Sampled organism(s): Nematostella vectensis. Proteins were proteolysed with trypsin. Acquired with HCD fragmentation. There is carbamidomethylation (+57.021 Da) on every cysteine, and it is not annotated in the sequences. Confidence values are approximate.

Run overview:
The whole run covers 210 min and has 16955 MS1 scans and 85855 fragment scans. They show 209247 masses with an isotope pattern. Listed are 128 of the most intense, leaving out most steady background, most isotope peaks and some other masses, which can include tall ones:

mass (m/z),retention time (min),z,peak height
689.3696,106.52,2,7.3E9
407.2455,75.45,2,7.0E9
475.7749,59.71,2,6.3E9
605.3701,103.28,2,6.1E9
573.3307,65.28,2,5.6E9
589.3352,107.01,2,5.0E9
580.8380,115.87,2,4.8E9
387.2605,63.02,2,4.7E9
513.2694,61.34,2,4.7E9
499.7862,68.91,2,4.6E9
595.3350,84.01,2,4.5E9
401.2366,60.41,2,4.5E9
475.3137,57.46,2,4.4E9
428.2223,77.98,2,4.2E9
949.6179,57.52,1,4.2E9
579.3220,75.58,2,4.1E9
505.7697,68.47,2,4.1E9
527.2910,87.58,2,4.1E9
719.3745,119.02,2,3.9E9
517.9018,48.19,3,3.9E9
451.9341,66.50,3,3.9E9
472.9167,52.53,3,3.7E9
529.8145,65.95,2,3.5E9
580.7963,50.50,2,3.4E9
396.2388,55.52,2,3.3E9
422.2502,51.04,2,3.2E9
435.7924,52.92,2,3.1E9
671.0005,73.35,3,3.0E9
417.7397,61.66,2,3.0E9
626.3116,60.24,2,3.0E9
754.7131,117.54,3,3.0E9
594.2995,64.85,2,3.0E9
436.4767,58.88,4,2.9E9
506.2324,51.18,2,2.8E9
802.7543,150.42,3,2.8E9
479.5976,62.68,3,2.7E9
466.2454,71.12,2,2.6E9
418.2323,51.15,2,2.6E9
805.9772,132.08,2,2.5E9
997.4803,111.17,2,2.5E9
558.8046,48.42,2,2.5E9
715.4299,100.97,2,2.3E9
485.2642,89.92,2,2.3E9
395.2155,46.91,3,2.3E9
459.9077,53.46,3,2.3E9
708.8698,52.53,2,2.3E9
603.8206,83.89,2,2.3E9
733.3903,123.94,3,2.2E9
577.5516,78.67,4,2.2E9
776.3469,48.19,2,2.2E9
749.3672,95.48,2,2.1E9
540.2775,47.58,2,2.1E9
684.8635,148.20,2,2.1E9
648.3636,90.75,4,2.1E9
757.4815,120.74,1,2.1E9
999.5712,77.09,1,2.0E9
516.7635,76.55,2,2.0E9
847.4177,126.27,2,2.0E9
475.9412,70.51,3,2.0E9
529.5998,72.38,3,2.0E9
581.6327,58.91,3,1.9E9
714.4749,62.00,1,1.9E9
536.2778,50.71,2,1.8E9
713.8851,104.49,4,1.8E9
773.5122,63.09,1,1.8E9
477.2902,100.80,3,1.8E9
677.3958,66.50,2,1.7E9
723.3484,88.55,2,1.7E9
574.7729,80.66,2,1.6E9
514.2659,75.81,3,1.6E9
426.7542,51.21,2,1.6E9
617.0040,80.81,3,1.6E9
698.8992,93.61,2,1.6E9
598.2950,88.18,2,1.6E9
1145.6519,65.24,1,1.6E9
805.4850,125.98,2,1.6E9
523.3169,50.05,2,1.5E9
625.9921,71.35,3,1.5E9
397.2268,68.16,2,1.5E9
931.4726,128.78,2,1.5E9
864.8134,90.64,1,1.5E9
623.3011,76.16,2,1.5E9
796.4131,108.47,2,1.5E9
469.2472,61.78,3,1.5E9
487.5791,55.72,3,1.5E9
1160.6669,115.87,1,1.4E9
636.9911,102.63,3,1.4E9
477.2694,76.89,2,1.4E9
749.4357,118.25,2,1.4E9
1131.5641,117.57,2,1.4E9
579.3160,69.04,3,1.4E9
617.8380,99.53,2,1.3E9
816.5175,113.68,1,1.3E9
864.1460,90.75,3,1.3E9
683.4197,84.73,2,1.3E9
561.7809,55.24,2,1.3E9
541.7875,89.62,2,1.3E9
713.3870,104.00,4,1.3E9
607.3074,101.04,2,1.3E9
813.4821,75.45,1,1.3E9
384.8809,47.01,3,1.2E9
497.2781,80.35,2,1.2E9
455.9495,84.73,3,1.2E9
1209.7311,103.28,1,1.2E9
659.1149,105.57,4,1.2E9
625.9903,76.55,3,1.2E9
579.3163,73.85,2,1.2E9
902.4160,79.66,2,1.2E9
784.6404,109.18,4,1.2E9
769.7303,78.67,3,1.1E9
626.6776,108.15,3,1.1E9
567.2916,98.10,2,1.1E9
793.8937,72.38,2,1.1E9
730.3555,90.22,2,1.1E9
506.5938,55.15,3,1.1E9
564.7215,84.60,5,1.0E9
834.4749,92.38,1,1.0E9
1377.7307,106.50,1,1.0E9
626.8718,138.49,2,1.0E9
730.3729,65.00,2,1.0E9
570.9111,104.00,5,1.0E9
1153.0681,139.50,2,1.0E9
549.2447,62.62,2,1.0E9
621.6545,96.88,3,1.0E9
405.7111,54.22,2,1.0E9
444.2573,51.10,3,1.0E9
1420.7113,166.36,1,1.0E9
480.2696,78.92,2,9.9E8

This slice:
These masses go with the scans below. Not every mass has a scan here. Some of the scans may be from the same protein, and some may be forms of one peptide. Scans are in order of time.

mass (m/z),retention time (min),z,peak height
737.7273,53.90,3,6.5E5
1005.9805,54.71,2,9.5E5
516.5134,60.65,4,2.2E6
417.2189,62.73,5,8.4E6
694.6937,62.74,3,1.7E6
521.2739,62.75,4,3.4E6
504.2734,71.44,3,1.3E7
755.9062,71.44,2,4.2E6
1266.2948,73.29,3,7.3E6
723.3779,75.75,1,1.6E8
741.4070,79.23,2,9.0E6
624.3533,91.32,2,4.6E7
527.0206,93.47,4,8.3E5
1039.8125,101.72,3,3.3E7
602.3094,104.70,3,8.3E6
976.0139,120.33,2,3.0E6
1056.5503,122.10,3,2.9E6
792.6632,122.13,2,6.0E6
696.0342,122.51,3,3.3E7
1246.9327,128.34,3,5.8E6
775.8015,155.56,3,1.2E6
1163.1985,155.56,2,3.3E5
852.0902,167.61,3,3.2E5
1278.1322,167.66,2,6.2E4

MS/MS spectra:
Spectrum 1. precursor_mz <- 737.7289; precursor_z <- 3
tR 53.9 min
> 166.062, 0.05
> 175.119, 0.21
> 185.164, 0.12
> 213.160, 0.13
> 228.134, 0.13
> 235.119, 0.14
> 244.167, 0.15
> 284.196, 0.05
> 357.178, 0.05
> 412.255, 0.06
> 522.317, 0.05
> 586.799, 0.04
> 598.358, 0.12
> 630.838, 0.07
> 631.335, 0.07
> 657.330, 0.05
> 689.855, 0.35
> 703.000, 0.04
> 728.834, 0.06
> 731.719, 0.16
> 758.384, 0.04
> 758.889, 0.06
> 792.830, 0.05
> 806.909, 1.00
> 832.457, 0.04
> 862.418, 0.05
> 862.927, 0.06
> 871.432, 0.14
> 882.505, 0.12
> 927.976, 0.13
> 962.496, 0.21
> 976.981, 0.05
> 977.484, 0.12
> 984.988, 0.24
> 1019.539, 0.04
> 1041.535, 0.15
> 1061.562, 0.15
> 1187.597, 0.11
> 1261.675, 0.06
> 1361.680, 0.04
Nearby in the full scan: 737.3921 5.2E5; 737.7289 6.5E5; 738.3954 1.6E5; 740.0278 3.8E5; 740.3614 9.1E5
Likeliest peptide: KLNLEPHPYGGYYRPLHR at M+1
Reliability: 99%
Other contenders: none close
Explained peaks: 175.119 is y1+, 522.317 is y4+, 1061.562 is y8+, 689.855 is y11++, 758.384 is y12++, 806.909 is y13++, 871.432 is y14++, 927.976 is y15++, 984.988 is y16++, 1041.535 is y17++, 598.358 is b5+, 1361.680 is y11-NH3+, 862.418 is y14-H2O++, 862.927 is y14-NH3++, 731.719 is prec-NH3+++, 228.134 is LN internal, 235.119 is PH internal, 357.178 is NLE internal, 758.889 is y12++ isotope

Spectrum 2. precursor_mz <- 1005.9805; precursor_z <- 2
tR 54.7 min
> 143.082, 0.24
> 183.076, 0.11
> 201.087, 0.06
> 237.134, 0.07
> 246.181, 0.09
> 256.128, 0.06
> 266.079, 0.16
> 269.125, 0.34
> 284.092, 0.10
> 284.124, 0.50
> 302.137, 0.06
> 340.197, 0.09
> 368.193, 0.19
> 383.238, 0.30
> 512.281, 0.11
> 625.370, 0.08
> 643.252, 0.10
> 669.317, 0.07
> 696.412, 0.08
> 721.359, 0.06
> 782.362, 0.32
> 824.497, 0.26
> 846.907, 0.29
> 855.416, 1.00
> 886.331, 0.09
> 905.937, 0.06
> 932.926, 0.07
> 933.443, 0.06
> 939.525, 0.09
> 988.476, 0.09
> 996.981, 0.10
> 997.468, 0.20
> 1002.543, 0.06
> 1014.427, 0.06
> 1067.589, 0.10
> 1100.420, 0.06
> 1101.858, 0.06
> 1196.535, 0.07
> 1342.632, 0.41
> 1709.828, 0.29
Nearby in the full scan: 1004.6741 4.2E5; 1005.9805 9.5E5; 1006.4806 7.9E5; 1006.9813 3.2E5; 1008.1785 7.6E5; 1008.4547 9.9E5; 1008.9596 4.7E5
Likeliest peptide: [+42.0106]-ASTPGNVCDQDKAIEHVK
Reliability: 99%
Other contenders: none close
Explained peaks: 246.181 is y2+, 383.238 is y3+, 512.281 is y4+, 625.370 is y5+, 696.412 is y6+, 824.497 is y7+, 939.525 is y8+, 1067.589 is y9+, 1342.632 is y11+, 721.359 is y12++, 1709.828 is y15+, 855.416 is y15++, 905.937 is y16++, 201.087 is b2+, 302.137 is b3+, 669.317 is b7+, 932.926 is b17++, 846.907 is y15-NH3++, 183.076 is b2-H2O+, 284.124 is b3-H2O+, 996.981 is prec-H2O++, 997.468 is prec-NH3++, 237.134 is HV internal, 256.128 is TPG internal, 269.125 is PGN internal, 368.193 is PGNV internal, 643.252 is PGNVCD internal

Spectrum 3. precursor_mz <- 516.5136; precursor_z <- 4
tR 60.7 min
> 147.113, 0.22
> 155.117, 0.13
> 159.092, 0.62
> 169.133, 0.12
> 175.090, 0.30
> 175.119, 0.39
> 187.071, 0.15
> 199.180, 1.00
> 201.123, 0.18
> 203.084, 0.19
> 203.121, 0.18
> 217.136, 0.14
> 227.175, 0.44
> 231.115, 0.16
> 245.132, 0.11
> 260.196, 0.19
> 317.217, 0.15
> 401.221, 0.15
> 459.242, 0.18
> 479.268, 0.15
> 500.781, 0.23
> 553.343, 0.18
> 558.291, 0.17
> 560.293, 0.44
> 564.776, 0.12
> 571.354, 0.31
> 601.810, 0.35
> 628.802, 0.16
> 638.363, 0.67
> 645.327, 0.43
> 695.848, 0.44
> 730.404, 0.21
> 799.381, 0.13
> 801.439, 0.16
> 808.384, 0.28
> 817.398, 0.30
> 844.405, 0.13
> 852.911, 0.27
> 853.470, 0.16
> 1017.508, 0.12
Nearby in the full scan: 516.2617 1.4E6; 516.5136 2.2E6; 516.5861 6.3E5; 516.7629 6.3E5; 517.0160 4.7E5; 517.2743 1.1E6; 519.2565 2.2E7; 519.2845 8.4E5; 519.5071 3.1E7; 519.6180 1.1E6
Likeliest peptide: LLMAGGETSSDFSKPSHGLK at M+1
Reliability: 99%
Other contenders: none close
Explained peaks: 147.113 is y1+, 260.196 is y2+, 317.217 is y3+, 638.363 is y6+, 500.781 is y9++, 558.291 is y10++, 601.810 is y11++, 645.327 is y12++, 695.848 is y13++, 817.398 is y16++, 852.911 is y17++, 227.175 is b2+, 808.384 is y16-H2O++, 844.405 is y17-NH3++, 199.180 is a2+, 175.090 is MA-CO internal, 187.071 is GE internal, 203.084 is MA internal, 217.136 is LM-CO internal, 245.132 is LM internal

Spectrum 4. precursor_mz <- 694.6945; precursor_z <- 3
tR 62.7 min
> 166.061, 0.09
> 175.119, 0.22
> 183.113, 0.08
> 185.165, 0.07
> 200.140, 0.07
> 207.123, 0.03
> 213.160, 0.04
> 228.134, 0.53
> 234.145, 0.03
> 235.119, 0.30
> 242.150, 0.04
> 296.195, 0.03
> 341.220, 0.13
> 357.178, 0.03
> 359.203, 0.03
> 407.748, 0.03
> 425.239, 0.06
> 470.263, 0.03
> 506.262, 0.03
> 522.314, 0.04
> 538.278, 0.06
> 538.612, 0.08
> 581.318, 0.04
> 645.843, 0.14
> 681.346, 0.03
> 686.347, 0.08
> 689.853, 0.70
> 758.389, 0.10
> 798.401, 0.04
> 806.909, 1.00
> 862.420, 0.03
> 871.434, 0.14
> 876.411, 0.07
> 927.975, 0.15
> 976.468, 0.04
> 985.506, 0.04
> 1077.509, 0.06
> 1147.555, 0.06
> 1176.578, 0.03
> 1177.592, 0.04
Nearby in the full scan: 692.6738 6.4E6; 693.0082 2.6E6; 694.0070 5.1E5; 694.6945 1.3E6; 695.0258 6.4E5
Likeliest peptide: LNLEPHPYGGYYRPLHR
Reliability: 90%
Other contenders: none close
Explained peaks: 175.119 is y1+, 522.314 is y4+, 689.853 is y11++, 758.389 is y12++, 806.909 is y13++, 871.434 is y14++, 927.975 is y15++, 228.134 is b2+, 341.220 is b3+, 470.263 is b4+, 681.346 is y11-NH3++, 798.401 is y13-NH3++, 862.420 is y14-H2O++, 976.468 is y16-NH3++, 200.140 is a2+, 207.123 is PH-CO internal, 235.119 is PH internal, 357.178 is NLE internal

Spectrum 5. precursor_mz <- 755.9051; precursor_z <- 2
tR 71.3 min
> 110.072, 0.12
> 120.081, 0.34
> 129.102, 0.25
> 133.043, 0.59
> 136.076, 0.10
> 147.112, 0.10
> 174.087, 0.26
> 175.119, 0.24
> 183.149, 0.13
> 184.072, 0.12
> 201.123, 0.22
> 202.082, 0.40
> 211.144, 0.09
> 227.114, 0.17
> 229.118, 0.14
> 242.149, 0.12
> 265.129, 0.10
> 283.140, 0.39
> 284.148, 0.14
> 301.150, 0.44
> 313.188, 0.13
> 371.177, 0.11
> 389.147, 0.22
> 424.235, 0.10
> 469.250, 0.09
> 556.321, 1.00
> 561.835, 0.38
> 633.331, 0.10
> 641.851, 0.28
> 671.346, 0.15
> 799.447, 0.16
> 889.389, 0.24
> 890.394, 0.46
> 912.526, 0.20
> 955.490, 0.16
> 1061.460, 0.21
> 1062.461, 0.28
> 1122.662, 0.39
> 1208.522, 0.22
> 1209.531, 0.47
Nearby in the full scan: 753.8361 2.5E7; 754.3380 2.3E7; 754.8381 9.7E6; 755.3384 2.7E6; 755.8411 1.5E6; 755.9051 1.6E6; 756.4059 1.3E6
Likeliest peptide: DICPILKDPNAVR
Reliability: 99%
Other contenders: none close
Explained peaks: 175.119 is y1+, 556.321 is y5+, 671.346 is y6+, 799.447 is y7+, 912.526 is y8+, 1122.662 is y10+, 561.835 is y10++, 641.851 is y11++, 229.118 is b2+, 389.147 is b3+, 955.490 is b8+, 633.331 is y11-NH3++, 201.123 is a2+, 283.140 is PNA internal, 371.177 is ICP internal, 133.043 is imm C(cam)

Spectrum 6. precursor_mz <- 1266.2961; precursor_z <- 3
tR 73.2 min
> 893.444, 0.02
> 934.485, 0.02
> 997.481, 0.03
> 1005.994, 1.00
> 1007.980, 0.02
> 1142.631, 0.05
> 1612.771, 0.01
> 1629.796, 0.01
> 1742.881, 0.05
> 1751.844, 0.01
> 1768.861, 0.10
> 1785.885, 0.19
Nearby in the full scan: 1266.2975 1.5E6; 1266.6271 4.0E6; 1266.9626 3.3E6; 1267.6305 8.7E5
Likeliest peptide: unknown

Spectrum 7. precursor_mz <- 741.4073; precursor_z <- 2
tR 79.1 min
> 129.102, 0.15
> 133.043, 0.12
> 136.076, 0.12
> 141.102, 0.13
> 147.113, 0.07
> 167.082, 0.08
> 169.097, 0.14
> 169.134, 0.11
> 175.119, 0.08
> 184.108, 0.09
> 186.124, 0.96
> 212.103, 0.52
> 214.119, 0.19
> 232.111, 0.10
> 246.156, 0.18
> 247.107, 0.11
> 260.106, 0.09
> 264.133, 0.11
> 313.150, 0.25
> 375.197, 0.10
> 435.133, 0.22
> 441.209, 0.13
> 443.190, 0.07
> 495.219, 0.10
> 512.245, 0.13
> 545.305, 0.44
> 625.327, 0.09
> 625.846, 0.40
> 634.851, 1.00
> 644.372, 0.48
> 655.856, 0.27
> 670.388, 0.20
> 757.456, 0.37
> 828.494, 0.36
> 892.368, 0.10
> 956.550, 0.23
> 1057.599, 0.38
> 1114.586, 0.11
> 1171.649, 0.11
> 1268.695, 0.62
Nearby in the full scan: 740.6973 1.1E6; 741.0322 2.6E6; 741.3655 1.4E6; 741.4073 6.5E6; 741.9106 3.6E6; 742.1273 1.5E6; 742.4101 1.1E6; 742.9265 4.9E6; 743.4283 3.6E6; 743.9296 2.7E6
Likeliest peptide: NVPNTQAIVGLEAR
Reliability: 99%
Other contenders: none close
Explained peaks: 175.119 is y1+, 246.156 is y2+, 375.197 is y3+, 545.305 is y5+, 644.372 is y6+, 757.456 is y7+, 828.494 is y8+, 956.550 is y9+, 1057.599 is y10+, 1171.649 is y11+, 1268.695 is y12+, 634.851 is y12++, 214.119 is b2+, 625.846 is y12-H2O++, 186.124 is a2+, 184.108 is PN-CO internal, 212.103 is PN internal, 313.150 is PNT internal, 441.209 is PNTQ internal, 512.245 is PNTQA internal, 625.327 is PNTQAI internal

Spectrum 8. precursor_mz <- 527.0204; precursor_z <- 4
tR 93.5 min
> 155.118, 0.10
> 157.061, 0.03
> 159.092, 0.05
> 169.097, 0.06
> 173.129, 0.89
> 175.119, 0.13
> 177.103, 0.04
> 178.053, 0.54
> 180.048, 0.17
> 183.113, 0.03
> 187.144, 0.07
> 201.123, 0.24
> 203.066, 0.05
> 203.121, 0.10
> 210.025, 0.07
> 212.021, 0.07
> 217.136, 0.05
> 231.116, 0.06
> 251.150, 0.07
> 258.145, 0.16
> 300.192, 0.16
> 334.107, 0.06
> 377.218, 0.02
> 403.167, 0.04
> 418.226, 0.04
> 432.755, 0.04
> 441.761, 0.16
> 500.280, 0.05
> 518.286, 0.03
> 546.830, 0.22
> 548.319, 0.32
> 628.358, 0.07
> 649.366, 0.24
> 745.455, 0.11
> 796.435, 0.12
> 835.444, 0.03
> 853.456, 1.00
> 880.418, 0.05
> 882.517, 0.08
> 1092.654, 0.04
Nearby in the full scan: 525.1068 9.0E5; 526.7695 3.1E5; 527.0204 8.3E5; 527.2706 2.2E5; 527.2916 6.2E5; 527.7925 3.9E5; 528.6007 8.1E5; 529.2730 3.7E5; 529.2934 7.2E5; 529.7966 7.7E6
Likeliest peptide: SDMLCELYPIHSEILKR at M+1
Reliability: 90%
Other contenders: none close
Explained peaks: 175.119 is y1+, 745.455 is y6+, 882.517 is y7+, 441.761 is y7++, 1092.654 is y9+, 546.830 is y9++, 628.358 is y10++, 203.066 is b2+, 334.107 is b3+, 432.755 is y7-H2O++

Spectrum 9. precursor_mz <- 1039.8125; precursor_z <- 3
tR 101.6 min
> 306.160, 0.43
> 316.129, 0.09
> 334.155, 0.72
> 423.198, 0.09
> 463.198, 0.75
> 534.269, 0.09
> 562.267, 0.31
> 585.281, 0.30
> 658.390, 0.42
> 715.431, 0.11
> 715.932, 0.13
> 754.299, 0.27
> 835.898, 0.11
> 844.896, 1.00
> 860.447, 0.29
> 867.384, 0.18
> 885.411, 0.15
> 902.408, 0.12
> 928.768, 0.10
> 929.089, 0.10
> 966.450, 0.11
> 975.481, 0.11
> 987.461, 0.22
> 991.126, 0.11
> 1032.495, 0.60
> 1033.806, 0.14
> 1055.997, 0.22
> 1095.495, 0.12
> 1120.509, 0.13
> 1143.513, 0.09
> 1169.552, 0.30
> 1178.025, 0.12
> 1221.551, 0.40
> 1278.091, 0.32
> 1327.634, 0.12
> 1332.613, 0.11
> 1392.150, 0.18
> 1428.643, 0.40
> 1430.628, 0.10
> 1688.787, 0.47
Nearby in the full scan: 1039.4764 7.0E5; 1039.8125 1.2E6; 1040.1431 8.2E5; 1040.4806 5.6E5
Likeliest peptide: unknown

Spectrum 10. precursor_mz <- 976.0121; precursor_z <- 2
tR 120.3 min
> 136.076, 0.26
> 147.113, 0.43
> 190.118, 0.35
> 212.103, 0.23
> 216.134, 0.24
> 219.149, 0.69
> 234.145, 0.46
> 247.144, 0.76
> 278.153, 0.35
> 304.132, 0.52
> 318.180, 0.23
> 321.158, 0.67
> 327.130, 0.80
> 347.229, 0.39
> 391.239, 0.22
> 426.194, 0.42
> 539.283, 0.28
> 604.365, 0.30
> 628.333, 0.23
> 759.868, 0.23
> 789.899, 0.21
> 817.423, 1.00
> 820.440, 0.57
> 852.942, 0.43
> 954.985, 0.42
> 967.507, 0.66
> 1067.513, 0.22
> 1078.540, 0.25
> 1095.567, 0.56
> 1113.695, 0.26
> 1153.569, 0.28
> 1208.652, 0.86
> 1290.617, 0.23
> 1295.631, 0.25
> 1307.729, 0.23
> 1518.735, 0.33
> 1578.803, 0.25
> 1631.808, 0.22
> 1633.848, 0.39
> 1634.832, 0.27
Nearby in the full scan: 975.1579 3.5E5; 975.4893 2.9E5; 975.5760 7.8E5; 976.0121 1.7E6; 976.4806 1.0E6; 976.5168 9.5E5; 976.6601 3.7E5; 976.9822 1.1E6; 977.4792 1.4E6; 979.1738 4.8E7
Likeliest peptide: FVAPNDVLQFSEGSILSK
Reliability: 99%
Other contenders: none close
Explained peaks: 147.113 is y1+, 234.145 is y2+, 347.229 is y3+, 604.365 is y6+, 820.440 is y8+, 967.507 is y9+, 1095.567 is y10+, 1208.652 is y11+, 1307.729 is y12+, 1633.848 is y15+, 817.423 is y15++, 852.942 is y16++, 247.144 is b2+, 318.180 is b3+, 216.134 is y2-H2O+, 1078.540 is y10-NH3+, 539.283 is y10-H2O++, 219.149 is a2+, 212.103 is PN internal, 327.130 is PND internal

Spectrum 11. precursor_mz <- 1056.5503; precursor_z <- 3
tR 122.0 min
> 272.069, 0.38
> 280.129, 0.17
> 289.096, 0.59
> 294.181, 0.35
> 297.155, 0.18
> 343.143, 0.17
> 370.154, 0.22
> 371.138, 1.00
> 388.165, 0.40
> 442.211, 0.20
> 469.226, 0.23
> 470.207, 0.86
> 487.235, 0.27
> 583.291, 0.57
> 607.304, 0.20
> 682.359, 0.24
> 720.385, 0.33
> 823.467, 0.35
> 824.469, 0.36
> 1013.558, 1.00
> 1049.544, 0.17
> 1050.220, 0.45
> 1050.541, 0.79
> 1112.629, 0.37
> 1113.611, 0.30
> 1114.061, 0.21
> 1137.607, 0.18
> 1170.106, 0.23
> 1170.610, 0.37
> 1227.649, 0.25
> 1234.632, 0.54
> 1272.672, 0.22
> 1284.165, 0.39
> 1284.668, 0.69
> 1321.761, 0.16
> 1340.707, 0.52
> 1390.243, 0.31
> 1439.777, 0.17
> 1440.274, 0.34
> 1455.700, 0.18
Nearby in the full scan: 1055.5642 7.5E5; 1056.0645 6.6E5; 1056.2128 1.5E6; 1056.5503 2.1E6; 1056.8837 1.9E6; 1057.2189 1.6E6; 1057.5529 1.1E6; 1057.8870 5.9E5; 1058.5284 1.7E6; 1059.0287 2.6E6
Likeliest peptide: QCVVLVELEDLNGKENVDVPCHVLIKF at M+1
Reliability: 90%
Other contenders: none close
Explained peaks: 294.181 is y2+, 1013.558 is y8+, 1112.629 is y9+, 1227.649 is y10+, 1170.106 is y20++, 1234.632 is y21++, 1284.165 is y22++, 1340.707 is y23++, 1390.243 is y24++, 1439.777 is y25++, 289.096 is b2+, 388.165 is b3+, 487.235 is b4+, 272.069 is b2-NH3+, 370.154 is b3-H2O+, 371.138 is b3-NH3+, 469.226 is b4-H2O+, 470.207 is b4-NH3+, 583.291 is b5-NH3+, 682.359 is b6-NH3+, 1050.220 is prec-H2O+++, 1050.541 is prec-NH3+++, 607.304 is PCHVL internal, 720.385 is PCHVLI internal, 1170.610 is y20++ isotope, 1284.668 is y22++ isotope, 1440.274 is y25++ isotope

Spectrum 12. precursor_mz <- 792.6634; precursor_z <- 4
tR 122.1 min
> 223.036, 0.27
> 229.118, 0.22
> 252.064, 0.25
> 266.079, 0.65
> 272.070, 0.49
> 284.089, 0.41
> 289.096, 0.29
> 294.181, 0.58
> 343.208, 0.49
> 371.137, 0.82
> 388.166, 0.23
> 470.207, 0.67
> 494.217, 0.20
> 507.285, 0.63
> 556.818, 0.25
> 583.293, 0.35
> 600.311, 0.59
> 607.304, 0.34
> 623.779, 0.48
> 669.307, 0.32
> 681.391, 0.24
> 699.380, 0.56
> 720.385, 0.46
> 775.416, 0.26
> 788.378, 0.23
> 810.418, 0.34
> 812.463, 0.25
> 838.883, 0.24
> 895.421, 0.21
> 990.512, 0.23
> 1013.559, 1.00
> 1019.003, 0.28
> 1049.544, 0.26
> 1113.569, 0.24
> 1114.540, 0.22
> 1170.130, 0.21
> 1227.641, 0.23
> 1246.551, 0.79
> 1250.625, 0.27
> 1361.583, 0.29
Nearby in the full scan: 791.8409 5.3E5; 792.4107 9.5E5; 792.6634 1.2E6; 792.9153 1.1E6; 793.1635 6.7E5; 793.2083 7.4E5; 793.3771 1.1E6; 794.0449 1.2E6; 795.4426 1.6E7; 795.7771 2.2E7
Likeliest peptide: QCVVLVELEDLNGKENVDVPCHVLIKF at M+1
Reliability: 80%
Other contenders: QCVVLVELEDLN[+0.9840]GKENVDVPCHVLIKF (prob. 5%)
Explained peaks for the leading candidate: 294.181 is y2+, 1013.559 is y8+, 507.285 is y8++, 556.818 is y9++, 1227.641 is y10+, 1113.569 is y19++, 1170.130 is y20++, 720.385 is y25++++, 289.096 is b2+, 388.166 is b3+, 600.311 is b5+, 699.380 is b6+, 272.070 is b2-NH3+, 371.137 is b3-NH3+, 470.207 is b4-NH3+, 583.293 is b5-NH3+, 810.418 is b7-H2O+, 1019.003 is b18-H2O++, 229.118 is VE internal, 494.217 is VPCH internal, 607.304 is PCHVL internal

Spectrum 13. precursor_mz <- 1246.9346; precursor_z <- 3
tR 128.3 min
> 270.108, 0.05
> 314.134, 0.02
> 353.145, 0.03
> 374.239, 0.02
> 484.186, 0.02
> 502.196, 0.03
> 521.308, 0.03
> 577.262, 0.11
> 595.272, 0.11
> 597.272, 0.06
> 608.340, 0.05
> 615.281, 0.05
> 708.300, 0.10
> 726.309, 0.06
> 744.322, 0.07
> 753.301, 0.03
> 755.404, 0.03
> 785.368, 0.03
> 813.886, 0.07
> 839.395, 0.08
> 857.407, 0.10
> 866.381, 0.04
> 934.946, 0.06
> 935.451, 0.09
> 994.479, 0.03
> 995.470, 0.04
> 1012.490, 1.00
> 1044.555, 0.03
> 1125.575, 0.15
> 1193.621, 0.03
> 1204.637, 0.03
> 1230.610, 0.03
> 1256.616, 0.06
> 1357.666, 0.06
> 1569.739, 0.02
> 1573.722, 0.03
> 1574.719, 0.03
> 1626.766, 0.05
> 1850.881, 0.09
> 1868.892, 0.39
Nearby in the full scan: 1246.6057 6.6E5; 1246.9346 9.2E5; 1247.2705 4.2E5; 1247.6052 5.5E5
Likeliest peptide: not identified

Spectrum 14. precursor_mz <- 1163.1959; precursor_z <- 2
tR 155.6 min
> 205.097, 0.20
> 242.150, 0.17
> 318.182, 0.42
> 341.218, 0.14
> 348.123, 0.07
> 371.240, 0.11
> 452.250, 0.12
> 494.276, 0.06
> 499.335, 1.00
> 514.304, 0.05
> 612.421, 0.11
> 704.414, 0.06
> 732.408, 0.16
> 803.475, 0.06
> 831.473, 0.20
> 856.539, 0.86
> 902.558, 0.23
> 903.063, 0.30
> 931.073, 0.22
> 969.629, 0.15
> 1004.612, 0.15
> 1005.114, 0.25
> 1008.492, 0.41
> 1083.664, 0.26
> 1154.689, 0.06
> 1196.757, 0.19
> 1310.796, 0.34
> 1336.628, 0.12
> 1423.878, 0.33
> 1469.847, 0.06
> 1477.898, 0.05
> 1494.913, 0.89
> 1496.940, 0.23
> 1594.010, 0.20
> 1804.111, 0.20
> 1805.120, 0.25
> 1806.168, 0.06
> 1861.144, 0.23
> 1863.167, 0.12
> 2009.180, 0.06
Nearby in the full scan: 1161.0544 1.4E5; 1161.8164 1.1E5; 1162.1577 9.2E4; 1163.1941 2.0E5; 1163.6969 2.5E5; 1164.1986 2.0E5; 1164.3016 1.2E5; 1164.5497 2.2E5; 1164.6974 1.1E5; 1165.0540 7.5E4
Likeliest peptide: GFLFGPLVALNLNLPFIPVRK
Reliability: 99%
Other contenders: none close
Explained peaks: 499.335 is y4+, 612.421 is y5+, 856.539 is y7+, 969.629 is y8+, 1083.664 is y9+, 1196.757 is y10+, 1310.796 is y11+, 1423.878 is y12+, 1494.913 is y13+, 1804.111 is y16+, 902.558 is y16++, 1861.144 is y17+, 931.073 is y17++, 1004.612 is y18++, 205.097 is b2+, 318.182 is b3+, 732.408 is b7+, 831.473 is b8+, 1469.847 is b14+, 1477.898 is y13-NH3+, 704.414 is a7+, 1154.689 is prec-NH3++, 341.218 is LNL internal, 903.063 is y16++ isotope, 1005.114 is y18++ isotope, 1805.120 is y16+ isotope

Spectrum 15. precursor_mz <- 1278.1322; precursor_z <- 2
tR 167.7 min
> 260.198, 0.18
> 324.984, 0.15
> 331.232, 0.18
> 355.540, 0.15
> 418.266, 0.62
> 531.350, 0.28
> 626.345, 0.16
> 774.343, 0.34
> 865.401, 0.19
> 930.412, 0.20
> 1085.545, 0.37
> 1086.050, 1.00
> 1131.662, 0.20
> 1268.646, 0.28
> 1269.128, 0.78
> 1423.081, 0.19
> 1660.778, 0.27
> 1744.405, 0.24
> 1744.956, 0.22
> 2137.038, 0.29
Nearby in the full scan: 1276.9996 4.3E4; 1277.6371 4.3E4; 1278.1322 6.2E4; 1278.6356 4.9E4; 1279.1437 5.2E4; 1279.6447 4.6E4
Likeliest peptide: APTDTREEELFEEIESFISALK at M+1
Reliability: 90%
Other contenders: none close
Explained peaks: 260.198 is y2+, 331.232 is y3+, 418.266 is y4+, 531.350 is y5+, 1085.545 is y18++, 774.343 is b13++, 1660.778 is b14+, 2137.038 is b18+, 930.412 is b16-NH3++, 1268.646 is prec-H2O++, 1269.128 is prec-NH3++, 1086.050 is y18++ isotope

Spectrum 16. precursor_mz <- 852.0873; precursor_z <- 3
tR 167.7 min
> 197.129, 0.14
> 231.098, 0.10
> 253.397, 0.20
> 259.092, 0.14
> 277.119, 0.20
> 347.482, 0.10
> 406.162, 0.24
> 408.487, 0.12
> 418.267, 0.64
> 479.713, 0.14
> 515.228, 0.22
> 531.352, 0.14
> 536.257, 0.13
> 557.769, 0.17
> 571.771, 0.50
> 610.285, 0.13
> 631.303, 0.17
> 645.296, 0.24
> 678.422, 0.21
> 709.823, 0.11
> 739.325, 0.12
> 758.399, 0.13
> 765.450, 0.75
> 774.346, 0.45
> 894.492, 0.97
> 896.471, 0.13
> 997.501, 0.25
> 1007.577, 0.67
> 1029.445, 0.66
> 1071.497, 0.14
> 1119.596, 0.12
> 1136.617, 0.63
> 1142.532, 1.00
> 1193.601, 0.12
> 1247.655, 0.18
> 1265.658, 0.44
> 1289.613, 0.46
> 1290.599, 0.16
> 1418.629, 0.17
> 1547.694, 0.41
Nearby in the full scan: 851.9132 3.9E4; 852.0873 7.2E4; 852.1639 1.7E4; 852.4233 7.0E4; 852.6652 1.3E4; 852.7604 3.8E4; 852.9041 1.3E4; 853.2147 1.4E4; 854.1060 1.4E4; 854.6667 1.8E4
Likeliest peptide: APTDTREEELFEEIESFISALK
Reliability: 99%
Other contenders: none close
Explained peaks: 418.267 is y4+, 531.352 is y5+, 678.422 is y6+, 765.450 is y7+, 894.492 is y8+, 1007.577 is y9+, 1136.617 is y10+, 1265.658 is y11+, 1193.601 is y20++, 1029.445 is b9+, 515.228 is b9++, 1142.532 is b10+, 571.771 is b10++, 1289.613 is b11+, 645.296 is b11++, 1418.629 is b12+, 709.823 is b12++, 1547.694 is b13+, 774.346 is b13++, 1119.596 is y10-NH3+, 1247.655 is y11-H2O+, 231.098 is EE-CO internal, 259.092 is EE internal, 277.119 is FE internal, 406.162 is FEE internal

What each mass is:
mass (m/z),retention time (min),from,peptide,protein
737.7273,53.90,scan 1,KLNLEPHPYGGYYRPLHR at M+1,DUF985 domain-containing protein (A7SQ90)
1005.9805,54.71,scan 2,[+42.0106]-ASTPGNVCDQDKAIEHVK,Adenine phosphoribosyltransferase (A7STC7)
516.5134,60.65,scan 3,LLMAGGETSSDFSKPSHGLK at M+1,Translation initiation factor eIF2B subunit beta (A7RTR4)
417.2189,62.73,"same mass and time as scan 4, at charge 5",LNLEPHPYGGYYRPLHR,DUF985 domain-containing protein (A7SQ90)
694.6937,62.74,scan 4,LNLEPHPYGGYYRPLHR,DUF985 domain-containing protein (A7SQ90)
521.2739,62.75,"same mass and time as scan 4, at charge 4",LNLEPHPYGGYYRPLHR,DUF985 domain-containing protein (A7SQ90)
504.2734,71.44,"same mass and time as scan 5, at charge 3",DICPILKDPNAVR,Adenine phosphoribosyltransferase (A7STC7)
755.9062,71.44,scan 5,DICPILKDPNAVR,Adenine phosphoribosyltransferase (A7STC7)
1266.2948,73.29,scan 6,not assigned,-
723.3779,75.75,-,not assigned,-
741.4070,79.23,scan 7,NVPNTQAIVGLEAR,Adenine phosphoribosyltransferase (A7STC7)
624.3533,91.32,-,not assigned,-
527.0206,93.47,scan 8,SDMLCELYPIHSEILKR at M+1,DUF985 domain-containing protein (A7SQ90)
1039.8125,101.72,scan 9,not assigned,-
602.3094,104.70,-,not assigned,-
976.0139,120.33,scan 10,FVAPNDVLQFSEGSILSK,Translation initiation factor eIF2B subunit beta (A7RTR4)
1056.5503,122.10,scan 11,QCVVLVELEDLNGKENVDVPCHVLIKF at M+1,Adenine phosphoribosyltransferase (A7STC7)
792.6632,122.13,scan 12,QCVVLVELEDLNGKENVDVPCHVLIKF at M+1 (uncertain),Adenine phosphoribosyltransferase (A7STC7)
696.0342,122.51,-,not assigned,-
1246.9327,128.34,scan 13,not assigned,-
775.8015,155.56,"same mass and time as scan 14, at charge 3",GFLFGPLVALNLNLPFIPVRK,Adenine phosphoribosyltransferase (A7STC7)
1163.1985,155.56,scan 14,GFLFGPLVALNLNLPFIPVRK,Adenine phosphoribosyltransferase (A7STC7)
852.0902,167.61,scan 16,APTDTREEELFEEIESFISALK,Translation initiation factor eIF2B subunit beta (A7RTR4)
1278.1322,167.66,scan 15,APTDTREEELFEEIESFISALK at M+1,Translation initiation factor eIF2B subunit beta (A7RTR4)

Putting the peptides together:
- Scans 1, 4 and 8: 3 peptides of DUF985 domain-containing protein (NEMVEDRAFT_v1g192342, A7SQ90). These scans cover residues 12-29 and 148-164 of its 181 residues.
- Scans 2, 5, 7, 11, 12 and 14: 5 peptides of Adenine phosphoribosyltransferase (NEMVEDRAFT_v1g193324, A7STC7). These scans cover residues 2-19, 37-49, 62-96 and 160-186 of its 186 residues.
- Scans 3, 10, 15 and 16: 3 peptides of Translation initiation factor eIF2B subunit beta (NEMVEDRAFT_v1g240614, A7RTR4). These scans cover residues 2-23, 112-131 and 291-308 of its 354 residues.